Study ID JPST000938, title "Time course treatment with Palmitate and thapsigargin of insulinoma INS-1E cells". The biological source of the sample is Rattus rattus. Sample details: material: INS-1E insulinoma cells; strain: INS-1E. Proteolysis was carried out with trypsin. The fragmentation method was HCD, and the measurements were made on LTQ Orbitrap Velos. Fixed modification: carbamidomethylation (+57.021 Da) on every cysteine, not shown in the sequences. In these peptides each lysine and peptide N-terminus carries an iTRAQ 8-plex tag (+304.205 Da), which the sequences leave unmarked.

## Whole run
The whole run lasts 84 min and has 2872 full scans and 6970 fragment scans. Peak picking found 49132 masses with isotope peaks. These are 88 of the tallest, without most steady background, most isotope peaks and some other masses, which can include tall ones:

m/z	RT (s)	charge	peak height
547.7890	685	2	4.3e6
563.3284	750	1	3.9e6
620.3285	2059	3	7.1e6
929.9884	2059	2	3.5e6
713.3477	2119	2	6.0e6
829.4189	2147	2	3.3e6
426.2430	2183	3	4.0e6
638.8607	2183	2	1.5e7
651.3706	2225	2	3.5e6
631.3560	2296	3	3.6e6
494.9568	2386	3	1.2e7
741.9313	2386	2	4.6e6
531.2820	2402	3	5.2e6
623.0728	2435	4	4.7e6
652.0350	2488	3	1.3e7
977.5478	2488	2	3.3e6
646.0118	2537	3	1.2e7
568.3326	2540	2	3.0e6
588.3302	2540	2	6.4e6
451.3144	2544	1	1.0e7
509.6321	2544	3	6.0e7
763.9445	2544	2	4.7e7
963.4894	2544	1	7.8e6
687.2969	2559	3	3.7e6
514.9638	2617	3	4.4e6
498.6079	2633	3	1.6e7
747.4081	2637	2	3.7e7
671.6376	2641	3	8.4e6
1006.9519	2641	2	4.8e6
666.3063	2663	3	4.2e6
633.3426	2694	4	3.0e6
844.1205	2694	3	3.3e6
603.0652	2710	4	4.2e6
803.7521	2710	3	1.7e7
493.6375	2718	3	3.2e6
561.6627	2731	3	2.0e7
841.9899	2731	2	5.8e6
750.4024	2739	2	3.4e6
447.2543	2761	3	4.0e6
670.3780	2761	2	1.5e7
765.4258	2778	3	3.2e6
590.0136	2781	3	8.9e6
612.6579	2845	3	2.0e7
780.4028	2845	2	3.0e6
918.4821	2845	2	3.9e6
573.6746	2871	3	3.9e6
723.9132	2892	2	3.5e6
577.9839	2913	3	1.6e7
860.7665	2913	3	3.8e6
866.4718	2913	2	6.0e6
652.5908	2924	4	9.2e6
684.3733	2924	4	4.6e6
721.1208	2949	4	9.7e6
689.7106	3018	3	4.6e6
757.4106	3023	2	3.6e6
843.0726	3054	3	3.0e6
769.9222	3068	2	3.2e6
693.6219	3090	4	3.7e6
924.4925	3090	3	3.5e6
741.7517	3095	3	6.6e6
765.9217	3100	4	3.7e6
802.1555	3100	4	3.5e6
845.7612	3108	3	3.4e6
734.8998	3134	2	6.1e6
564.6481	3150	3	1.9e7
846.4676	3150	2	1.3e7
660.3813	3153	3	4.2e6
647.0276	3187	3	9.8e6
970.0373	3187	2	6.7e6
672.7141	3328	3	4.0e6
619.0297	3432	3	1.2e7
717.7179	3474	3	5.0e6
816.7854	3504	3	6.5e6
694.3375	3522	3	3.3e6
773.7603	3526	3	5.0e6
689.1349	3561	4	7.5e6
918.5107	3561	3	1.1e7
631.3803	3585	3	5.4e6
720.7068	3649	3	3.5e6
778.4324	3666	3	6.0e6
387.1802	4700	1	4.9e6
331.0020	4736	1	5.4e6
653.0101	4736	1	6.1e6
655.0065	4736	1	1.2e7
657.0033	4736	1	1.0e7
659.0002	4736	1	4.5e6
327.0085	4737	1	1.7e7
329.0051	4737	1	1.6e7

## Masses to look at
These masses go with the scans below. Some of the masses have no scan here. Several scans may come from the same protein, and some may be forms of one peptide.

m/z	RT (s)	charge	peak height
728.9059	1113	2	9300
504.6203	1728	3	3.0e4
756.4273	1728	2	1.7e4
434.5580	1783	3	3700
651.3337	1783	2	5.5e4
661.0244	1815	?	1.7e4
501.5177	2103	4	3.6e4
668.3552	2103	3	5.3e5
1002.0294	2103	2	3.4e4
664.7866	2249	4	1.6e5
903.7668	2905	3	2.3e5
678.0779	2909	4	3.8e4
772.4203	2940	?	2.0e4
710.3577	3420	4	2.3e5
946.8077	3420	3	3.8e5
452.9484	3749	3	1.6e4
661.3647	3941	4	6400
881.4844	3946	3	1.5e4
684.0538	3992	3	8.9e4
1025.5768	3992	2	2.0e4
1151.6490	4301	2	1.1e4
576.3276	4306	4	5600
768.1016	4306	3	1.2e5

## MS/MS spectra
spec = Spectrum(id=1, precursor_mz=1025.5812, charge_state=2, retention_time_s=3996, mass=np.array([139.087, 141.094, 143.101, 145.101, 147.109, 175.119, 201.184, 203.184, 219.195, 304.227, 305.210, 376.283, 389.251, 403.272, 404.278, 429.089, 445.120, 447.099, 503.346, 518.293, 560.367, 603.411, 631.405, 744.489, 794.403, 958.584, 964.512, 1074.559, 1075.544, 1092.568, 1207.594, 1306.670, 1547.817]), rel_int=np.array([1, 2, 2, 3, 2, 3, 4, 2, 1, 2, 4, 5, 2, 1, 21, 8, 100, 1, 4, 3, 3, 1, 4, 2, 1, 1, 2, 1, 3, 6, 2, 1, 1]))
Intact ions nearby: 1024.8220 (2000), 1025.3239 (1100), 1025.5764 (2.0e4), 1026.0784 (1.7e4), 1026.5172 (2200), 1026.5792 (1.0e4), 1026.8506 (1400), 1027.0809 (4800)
Matched peaks: y1 +R at 175.119, y3 +LT at 389.251, y4 +E at 518.293, y6 +FE at 794.403, y8 +GI at 964.512, y9 +Q at 1092.568, y10 +D at 1207.594, y11 +V at 1306.670, y14 +GAL at 1547.817, b1 +V at 404.278, b2 +V at 503.346, b3 +G at 560.367, b4 +A at 631.405, b5 +L at 744.489, b7 +VD at 958.584, y9-H2O at 1074.559, y9-NH3 at 1075.544, a1 at 376.283, a4 at 603.411, cleaved tag at 305.210
Proposed sequence: VVGALVDQGIFEELTR (prob. 99%)
Protein: TBC1 domain family member 9B (Tbc1d9b, F1LRL4, Rattus norvegicus)

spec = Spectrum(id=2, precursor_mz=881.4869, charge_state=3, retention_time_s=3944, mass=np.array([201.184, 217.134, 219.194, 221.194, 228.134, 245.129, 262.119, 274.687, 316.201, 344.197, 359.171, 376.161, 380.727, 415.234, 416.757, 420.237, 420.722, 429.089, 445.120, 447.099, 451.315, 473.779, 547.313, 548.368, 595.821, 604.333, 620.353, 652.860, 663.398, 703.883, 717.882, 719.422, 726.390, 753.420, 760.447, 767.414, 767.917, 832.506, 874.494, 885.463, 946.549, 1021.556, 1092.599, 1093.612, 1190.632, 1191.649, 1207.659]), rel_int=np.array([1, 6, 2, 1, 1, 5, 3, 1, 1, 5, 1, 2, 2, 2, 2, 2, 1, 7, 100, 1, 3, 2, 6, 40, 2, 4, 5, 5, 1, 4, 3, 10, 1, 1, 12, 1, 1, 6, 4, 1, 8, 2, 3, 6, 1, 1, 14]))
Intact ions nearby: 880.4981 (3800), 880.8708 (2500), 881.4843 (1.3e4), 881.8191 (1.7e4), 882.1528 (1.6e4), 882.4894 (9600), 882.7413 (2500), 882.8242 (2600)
Matched peaks: y1 +K at 451.315, y2 +P at 548.368, y2++ at 274.687, y3 +D at 663.398, y4 +P at 760.447, y4++ at 380.727, y5 +N at 874.494, y6 +F at 1021.556, y7 +A at 1092.599, y8 +V at 1191.649, b1 +D at 420.237, b3 +SI at 620.353, b4 +V at 719.422, b5 +L at 832.506, b6 +N at 946.549, b7 +F at 1093.612, b8 +N at 1207.659, b8-NH3 at 1190.632, internal PF-CO at 217.134, internal LN at 228.134, internal PF at 245.129, internal NF at 262.119, internal PFV at 344.197, internal FNP at 359.171, internal NFN at 376.161, internal PFVA at 415.234
Proposed sequence: DSIVLNFNPFVAFNPDPK (prob. 99%)
Protein: Carnitine O-palmitoyltransferase 2, mitochondrial (Cpt2, A6JYT6, Rattus norvegicus)

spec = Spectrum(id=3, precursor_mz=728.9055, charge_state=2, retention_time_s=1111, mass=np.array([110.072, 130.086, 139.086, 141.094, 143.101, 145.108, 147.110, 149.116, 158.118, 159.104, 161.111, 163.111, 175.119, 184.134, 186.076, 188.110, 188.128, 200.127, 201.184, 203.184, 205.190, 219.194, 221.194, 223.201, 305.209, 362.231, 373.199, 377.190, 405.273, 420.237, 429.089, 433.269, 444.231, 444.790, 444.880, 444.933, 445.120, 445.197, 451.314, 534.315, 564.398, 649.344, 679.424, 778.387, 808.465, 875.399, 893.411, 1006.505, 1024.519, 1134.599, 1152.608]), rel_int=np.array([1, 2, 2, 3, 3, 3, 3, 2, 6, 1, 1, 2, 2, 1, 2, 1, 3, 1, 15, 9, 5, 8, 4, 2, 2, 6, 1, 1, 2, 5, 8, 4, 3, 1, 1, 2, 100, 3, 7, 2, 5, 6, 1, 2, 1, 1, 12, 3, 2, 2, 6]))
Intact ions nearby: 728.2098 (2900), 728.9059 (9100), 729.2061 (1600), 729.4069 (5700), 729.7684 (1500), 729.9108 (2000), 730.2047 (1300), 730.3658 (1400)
Matched peaks: y1 +K at 451.314, y2 +I at 564.398, y3 +D at 679.424, y4 +E at 808.465, b1 +G at 362.231, b2 +A at 433.269, b3 +T at 534.315, b4 +D at 649.344, b5 +E at 778.387, b6 +D at 893.411, b7 +I at 1006.505, b6-H2O at 875.399, a2 at 405.273, cleaved tag at 305.209
Proposed sequence: GATDEDIK (prob. 99%)
Protein: DnaJ (Hsp40) homolog, subfamily B, member 4 (Dnajb4, A0A9K3Y755, Rattus norvegicus)

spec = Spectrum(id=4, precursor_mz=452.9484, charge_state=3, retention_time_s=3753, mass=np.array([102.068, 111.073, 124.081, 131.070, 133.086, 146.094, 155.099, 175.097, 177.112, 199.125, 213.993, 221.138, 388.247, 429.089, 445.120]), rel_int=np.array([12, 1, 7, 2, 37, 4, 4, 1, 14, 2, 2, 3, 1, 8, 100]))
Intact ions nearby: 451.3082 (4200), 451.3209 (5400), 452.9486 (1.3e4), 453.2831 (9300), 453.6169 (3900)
Matched peaks: no assignments
Proposed sequence: no peptide assigned

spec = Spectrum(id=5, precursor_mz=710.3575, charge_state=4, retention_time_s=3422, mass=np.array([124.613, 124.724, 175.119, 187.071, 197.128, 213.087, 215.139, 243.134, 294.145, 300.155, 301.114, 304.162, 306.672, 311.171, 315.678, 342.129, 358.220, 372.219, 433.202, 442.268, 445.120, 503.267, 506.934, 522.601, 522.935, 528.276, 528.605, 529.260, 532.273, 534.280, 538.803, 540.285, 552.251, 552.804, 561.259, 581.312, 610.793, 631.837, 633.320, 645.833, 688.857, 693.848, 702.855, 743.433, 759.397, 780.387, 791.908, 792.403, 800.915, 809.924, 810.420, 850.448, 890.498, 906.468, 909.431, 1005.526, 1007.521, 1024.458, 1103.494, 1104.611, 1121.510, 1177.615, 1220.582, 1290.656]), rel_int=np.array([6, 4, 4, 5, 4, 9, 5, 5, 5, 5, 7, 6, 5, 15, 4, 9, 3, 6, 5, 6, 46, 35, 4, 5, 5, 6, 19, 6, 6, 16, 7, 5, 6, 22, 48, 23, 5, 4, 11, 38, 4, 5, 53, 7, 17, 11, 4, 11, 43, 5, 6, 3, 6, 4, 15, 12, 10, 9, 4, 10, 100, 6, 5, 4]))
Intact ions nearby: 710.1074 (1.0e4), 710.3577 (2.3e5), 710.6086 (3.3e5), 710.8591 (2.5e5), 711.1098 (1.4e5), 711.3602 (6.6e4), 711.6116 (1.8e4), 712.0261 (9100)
Matched peaks: y1 +R at 175.119, y2 +E at 304.162, y3 +E at 433.202, y4 +V at 532.273, y5 +T at 633.320, y6 +F at 780.387, y7 +E at 909.431, y8 +D at 1024.458, y9 +P at 1121.510, y9++ at 561.259, y10 +V at 1220.582, y10++ at 610.793, b1 +H at 442.268, b3++ +ST at 315.678, b4 +I at 743.433, b4++ at 372.219, b5 +F at 890.498, b6 +D at 1005.526, b6++ at 503.267, b7 +V at 1104.611, b7++ at 552.804, b8++ +G at 581.312, b9 +E at 1290.656, b9++ at 645.833, b10++ +N at 702.855, b11++ +L at 759.397, b12++ +T at 809.924, y9-H2O at 1103.494, y9-H2O++ at 552.251, b3-H2O++ at 306.672, b10-H2O++ at 693.848, b12-H2O++ at 800.915, b13-H2O++ at 850.448, internal GE at 187.071, internal VP at 197.128, internal PD at 213.087, internal TI at 215.139, internal GEN at 301.114, internal PDE at 342.129, b12++ 13C at 810.420
Proposed sequence: HSTIFDVGENLTVPDEFTVEER (prob. 99%)
Protein: Mitochondrial adenyl nucleotide antiporter SLC25A25 (Slc25a25, Q8K3P6, Rattus norvegicus)

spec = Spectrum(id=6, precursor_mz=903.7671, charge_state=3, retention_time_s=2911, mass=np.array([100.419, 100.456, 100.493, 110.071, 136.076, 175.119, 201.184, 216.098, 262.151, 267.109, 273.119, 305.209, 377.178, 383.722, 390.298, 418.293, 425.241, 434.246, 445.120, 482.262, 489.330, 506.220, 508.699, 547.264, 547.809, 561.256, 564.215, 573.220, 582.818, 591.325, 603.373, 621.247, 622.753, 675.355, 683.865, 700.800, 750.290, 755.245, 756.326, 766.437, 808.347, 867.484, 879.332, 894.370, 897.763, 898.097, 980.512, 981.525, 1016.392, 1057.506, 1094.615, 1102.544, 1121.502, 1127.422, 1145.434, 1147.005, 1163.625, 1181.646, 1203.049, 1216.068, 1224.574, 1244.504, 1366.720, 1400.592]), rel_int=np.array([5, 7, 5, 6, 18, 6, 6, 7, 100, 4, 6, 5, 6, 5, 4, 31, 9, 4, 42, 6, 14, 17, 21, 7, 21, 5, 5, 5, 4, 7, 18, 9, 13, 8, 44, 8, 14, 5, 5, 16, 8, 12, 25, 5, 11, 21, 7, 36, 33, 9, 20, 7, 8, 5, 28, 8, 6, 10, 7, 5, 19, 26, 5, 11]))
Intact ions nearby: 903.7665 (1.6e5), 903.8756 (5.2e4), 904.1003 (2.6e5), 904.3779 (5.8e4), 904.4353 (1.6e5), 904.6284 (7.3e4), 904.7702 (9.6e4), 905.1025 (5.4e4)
Matched peaks: y1 +R at 175.119, y2 +S at 262.151, y3 +D at 377.178, y4 +E at 506.220, y5 +D at 621.247, y6 +E at 750.290, y7 +E at 879.332, y8 +H at 1016.392, y8++ at 508.699, y9 +E at 1145.434, y9++ at 573.220, y10 +V at 1244.504, y10++ at 622.753, y12 +GV at 1400.592, y12++ at 700.800, y14++ +SQ at 808.347, b1 +L at 418.293, b2 +A at 489.330, b3 +N at 603.373, b4 +Y at 766.437, b5 +T at 867.484, b6 +N at 981.525, b7 +L at 1094.615, b8 +S at 1181.646, b10 +QG at 1366.720, b15++ at 980.512, b17++ +ED at 1102.544, b19++ +ED at 1224.574, y9-H2O at 1127.422, y9-H2O++ at 564.215, b19-NH3++ at 1216.068, a1 at 390.298, parent-H2O+++ at 897.763, parent-NH3+++ at 898.097, internal TN at 216.098, internal EH at 267.109, internal SQG at 273.119, imm(H) at 110.071, imm(Y) at 136.076, cleaved tag at 305.209
Proposed sequence: LANYTNLSQGVVEHEEDEDSR (prob. 99%)
Protein: Solute carrier family 12 member 7 (Slc12a7, Q5RK27, Rattus norvegicus)

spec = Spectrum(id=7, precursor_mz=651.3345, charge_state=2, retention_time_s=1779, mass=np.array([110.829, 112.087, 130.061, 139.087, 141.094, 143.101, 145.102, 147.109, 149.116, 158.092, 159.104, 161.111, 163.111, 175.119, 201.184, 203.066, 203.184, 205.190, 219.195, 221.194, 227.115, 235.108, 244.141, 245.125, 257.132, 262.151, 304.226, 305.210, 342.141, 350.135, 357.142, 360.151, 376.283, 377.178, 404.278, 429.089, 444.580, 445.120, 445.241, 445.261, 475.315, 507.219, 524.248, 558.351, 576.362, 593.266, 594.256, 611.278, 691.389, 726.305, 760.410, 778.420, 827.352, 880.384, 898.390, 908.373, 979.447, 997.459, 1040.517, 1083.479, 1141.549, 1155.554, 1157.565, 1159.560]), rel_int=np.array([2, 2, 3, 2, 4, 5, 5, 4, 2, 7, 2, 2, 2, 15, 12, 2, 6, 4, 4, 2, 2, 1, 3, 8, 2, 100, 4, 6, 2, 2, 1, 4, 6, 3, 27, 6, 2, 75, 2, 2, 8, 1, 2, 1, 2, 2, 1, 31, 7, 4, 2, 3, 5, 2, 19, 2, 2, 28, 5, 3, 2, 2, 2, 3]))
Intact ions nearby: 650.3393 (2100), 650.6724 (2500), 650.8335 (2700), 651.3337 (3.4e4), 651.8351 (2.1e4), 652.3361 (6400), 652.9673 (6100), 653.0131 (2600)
Matched peaks: y1 +R at 175.119, y2 +S at 262.151, y3 +D at 377.178, y4 +F at 524.248, y5 +S at 611.278, y6 +D at 726.305, y7 +T at 827.352, y8 +A at 898.390, b1 +V at 404.278, b2 +A at 475.315, b3 +T at 576.362, b4 +D at 691.389, b5 +S at 778.420, b7 +FD at 1040.517, y1-NH3 at 158.092, y2-H2O at 244.141, y2-NH3 at 245.125, y3-NH3 at 360.151, y4-NH3 at 507.219, y5-H2O at 593.266, y5-NH3 at 594.256, y8-H2O at 880.384, b3-H2O at 558.351, b5-H2O at 760.410, a1 at 376.283, internal DS at 203.066, internal SF at 235.108, internal DSF at 350.135, imm(R-NH3) at 112.087, cleaved tag at 305.210
Proposed sequence: VATDSFDSR (prob. 99%)
Protein: WD repeat and FYVE domain-containing protein 3 (Wdfy3, A0A8I6A7K7, Rattus norvegicus)

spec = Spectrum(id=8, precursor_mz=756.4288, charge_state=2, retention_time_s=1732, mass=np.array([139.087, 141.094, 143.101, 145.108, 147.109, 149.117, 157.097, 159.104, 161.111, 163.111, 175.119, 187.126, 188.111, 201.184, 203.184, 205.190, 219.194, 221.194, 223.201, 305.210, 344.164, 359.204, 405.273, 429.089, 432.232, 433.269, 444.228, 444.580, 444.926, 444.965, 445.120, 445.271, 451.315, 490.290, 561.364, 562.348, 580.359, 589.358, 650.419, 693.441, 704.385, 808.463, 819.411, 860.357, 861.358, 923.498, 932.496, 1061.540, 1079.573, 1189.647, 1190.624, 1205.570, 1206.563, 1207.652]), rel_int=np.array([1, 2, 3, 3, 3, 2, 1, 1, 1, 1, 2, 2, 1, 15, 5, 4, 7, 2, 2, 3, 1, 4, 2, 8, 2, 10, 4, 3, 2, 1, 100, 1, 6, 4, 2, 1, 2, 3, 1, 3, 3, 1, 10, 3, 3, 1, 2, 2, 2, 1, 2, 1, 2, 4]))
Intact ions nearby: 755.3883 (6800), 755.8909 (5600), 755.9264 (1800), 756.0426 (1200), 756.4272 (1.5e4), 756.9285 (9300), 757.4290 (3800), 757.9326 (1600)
Matched peaks: y1 +K at 451.315, y2 +E at 580.359, y3 +I at 693.441, y4 +D at 808.463, y5 +D at 923.498, y7 +GV at 1079.573, b1 +Q at 433.269, b2 +G at 490.290, b3 +V at 589.358, b4 +D at 704.385, b5 +D at 819.411, b6 +I at 932.496, b7 +E at 1061.540, y2-H2O at 562.348, a1 at 405.273, a3 at 561.364, cleaved tag at 305.210
Proposed sequence: QGVDDIEK (prob. 99%)
Protein: Microtubule-associated protein 1B (Map1b, P15205, Rattus norvegicus)

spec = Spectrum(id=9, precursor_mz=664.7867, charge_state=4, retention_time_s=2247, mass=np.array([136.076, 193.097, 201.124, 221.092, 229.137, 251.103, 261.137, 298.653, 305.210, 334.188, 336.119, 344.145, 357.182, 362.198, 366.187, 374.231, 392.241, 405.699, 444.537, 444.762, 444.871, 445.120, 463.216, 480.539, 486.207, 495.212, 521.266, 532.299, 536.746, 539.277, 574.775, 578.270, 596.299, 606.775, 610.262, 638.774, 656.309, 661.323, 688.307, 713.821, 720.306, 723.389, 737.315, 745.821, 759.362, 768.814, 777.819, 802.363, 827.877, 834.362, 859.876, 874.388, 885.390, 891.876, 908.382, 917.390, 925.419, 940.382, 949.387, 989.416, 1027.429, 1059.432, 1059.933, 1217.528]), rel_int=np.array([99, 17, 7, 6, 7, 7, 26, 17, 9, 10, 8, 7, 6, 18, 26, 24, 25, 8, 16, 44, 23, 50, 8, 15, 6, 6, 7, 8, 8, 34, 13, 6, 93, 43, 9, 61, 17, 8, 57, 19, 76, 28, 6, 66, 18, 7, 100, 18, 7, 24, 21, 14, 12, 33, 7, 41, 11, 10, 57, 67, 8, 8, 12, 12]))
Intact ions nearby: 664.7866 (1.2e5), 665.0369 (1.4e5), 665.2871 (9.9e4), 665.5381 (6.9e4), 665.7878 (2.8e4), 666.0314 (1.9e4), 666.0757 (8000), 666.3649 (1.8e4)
Matched peaks: y6 at 723.389, y6++ at 362.198, y10++ at 610.262, y11++ +G at 638.774, y12++ +Y at 720.306, y12+++ at 480.539, y13++ +D at 777.819, y14++ +L at 834.362, y15++ +D at 891.876, y16++ +D at 949.387, y18++ +GY at 1059.432, b1 +S at 392.241, b2 +M[Oxidation] at 539.277, b3 +G at 596.299, b4 +Y at 759.362, b5 +D at 874.388, b6 +D at 989.416, b8 +LD at 1217.528, y13-H2O++ at 768.814, y16-H2O++ at 940.382, b2-H2O at 521.266, b3-CH4SO at 532.299, b6-CH4SO at 925.419, internal GY-CO at 193.097, internal GY at 221.092, internal GYD at 336.119, internal DDL at 344.145, imm(Y) at 136.076, cleaved tag at 305.210, y18++ 13C at 1059.933
Proposed sequence: SM[Oxidation]GYDDLDYGMM[Dioxidation]SDYGTARR (prob. 50%) or SM[Oxidation]GYDDLDYGM[Dioxidation]MSDYGTARR (prob. 35%)
Protein: Catenin delta 1 (Ctnnd1, A0ABK0LIE1, Rattus norvegicus)

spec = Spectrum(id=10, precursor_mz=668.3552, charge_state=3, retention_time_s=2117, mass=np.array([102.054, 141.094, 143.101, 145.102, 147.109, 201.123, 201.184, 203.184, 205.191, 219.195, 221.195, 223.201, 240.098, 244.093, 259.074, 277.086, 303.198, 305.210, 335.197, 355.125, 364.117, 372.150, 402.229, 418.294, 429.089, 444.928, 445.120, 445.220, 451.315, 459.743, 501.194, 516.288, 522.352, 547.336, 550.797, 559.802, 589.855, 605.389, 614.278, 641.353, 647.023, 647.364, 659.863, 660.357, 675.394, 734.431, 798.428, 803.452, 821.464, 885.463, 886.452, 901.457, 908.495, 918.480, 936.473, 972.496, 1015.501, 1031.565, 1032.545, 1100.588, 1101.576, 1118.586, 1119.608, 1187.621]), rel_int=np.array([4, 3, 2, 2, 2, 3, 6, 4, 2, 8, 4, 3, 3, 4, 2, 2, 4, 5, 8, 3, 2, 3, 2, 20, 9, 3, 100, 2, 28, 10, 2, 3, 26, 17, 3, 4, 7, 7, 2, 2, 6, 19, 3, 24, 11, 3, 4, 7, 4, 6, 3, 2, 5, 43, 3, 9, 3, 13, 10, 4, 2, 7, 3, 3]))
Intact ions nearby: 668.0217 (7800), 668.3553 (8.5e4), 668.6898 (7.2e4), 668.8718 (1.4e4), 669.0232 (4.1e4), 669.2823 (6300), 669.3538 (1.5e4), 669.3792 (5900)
Matched peaks: y1 +K at 451.315, y2 +A at 522.352, y3++ +M[Oxidation] at 335.197, y4 +E at 798.428, y5 +S at 885.463, y6 +S at 972.496, b1 +L at 418.294, b2 +E at 547.336, b3 +Q at 675.394, b4 +Q at 803.452, b5 +D at 918.480, b6 +L at 1031.565, b7 +S at 1118.586, y3-CH4SO at 605.389, y3-CH4SO++ at 303.198, y4-CH4SO at 734.431, y5-CH4SO at 821.464, y6-CH4SO at 908.495, b5-NH3 at 901.457, b7-H2O at 1100.588, b7-NH3 at 1101.576, b8-H2O at 1187.621, parent-CH4SO+++ at 647.023, internal LS at 201.123, internal QD at 244.093, internal EM[Oxidation]-H2O at 259.074, internal EM[Oxidation] at 277.086, internal SEM[Oxidation] at 364.117, internal QQD at 372.150, internal EQQD at 501.194, imm(E) at 102.054, cleaved tag at 305.210, y5 13C at 886.452, b7 13C at 1119.608
Proposed sequence: LEQQDLSSEM[Oxidation]AK (prob. 99%)
Protein: General transcription factor 3C polypeptide 2 (Gtf3c2, A0A8I6A405, Rattus norvegicus)

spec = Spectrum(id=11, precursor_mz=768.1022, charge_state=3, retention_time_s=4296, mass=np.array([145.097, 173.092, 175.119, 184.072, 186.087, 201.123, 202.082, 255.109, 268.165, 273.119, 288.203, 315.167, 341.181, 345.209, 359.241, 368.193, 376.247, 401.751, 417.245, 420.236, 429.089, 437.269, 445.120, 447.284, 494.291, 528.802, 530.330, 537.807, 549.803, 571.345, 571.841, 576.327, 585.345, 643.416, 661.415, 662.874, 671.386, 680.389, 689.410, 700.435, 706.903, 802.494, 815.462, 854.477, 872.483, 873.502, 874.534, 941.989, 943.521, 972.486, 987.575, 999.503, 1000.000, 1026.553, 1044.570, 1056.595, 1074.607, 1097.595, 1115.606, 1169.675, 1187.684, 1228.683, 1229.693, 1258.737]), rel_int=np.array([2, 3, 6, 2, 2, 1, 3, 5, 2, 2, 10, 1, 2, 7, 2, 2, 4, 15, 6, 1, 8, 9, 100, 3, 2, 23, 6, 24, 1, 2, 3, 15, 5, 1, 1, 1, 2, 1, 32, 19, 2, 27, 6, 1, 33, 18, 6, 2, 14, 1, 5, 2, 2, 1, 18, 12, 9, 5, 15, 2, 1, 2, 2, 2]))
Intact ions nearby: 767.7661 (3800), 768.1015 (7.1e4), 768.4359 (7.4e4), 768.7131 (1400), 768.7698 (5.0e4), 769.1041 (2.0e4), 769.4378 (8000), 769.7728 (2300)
Matched peaks: y1 +R at 175.119, y2 +L at 288.203, y3 +E at 417.245, y4 +I at 530.330, y5 +L at 643.416, y6 +G at 700.435, y7 +D at 815.462, y8 +G at 872.483, y9 +A at 943.521, y10 +T at 1044.570, y11 +A at 1115.606, y12 +L at 1228.683, b1 +A at 376.247, b2 +A at 447.284, b3 +E at 576.327, b4 +L at 689.410, b5 +I at 802.494, b7 +AN at 987.575, b8 +S at 1074.607, b9 +L at 1187.684, b10 +A at 1258.737, y8-H2O at 854.477, y10-H2O at 1026.553, y11-H2O at 1097.595, b8-H2O at 1056.595, b9-H2O at 1169.675, a4 at 661.415, internal AT-CO at 145.097, internal AT at 173.092, internal NS-H2O at 184.072, internal AN at 186.087, internal SL at 201.123, internal NS at 202.082, internal ANS-H2O at 255.109, internal ANS at 273.119, internal NSL at 315.167, y12 13C at 1229.693
Proposed sequence: AAELIANSLATAGDGLIELR (prob. 99%)
Protein: Prohibitin 1 (Phb1, P67779, Rattus norvegicus)

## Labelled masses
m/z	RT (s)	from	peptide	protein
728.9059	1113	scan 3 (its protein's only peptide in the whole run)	GATDEDIK	Dnajb4 (rests on one peptide)
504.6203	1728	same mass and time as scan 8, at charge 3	QGVDDIEK	Map1b
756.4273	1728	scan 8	QGVDDIEK	Map1b
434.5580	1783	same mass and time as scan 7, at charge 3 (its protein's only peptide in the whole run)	VATDSFDSR	Wdfy3 (rests on one peptide)
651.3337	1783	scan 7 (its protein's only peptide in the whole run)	VATDSFDSR	Wdfy3 (rests on one peptide)
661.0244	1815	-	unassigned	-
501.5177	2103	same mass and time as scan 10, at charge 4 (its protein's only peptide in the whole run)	LEQQDLSSEM[Oxidation]AK	Gtf3c2 (rests on one peptide)
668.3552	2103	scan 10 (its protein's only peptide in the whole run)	LEQQDLSSEM[Oxidation]AK	Gtf3c2 (rests on one peptide)
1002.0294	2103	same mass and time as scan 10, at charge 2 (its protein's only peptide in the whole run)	LEQQDLSSEM[Oxidation]AK	Gtf3c2 (rests on one peptide)
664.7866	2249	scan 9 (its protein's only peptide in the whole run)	SM[Oxidation]GYDDLDYGMM[Dioxidation]SDYGTARR (site uncertain)	Ctnnd1 (rests on one peptide)
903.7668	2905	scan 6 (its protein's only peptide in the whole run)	LANYTNLSQGVVEHEEDEDSR	Slc12a7 (rests on one peptide)
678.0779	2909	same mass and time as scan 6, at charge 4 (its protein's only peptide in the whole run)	LANYTNLSQGVVEHEEDEDSR	Slc12a7 (rests on one peptide)
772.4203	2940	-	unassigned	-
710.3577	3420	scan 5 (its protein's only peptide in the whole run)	HSTIFDVGENLTVPDEFTVEER	Slc25a25 (rests on one peptide)
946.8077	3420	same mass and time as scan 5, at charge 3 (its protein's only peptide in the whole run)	HSTIFDVGENLTVPDEFTVEER	Slc25a25 (rests on one peptide)
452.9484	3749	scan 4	unassigned	-
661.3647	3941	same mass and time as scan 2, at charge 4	DSIVLNFNPFVAFNPDPK	Cpt2
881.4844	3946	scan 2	DSIVLNFNPFVAFNPDPK	Cpt2
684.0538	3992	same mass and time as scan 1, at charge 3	VVGALVDQGIFEELTR	Tbc1d9b
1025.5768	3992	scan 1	VVGALVDQGIFEELTR	Tbc1d9b
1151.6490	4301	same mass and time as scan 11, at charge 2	AAELIANSLATAGDGLIELR	Phb1
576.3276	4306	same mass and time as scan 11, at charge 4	AAELIANSLATAGDGLIELR	Phb1
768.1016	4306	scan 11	AAELIANSLATAGDGLIELR	Phb1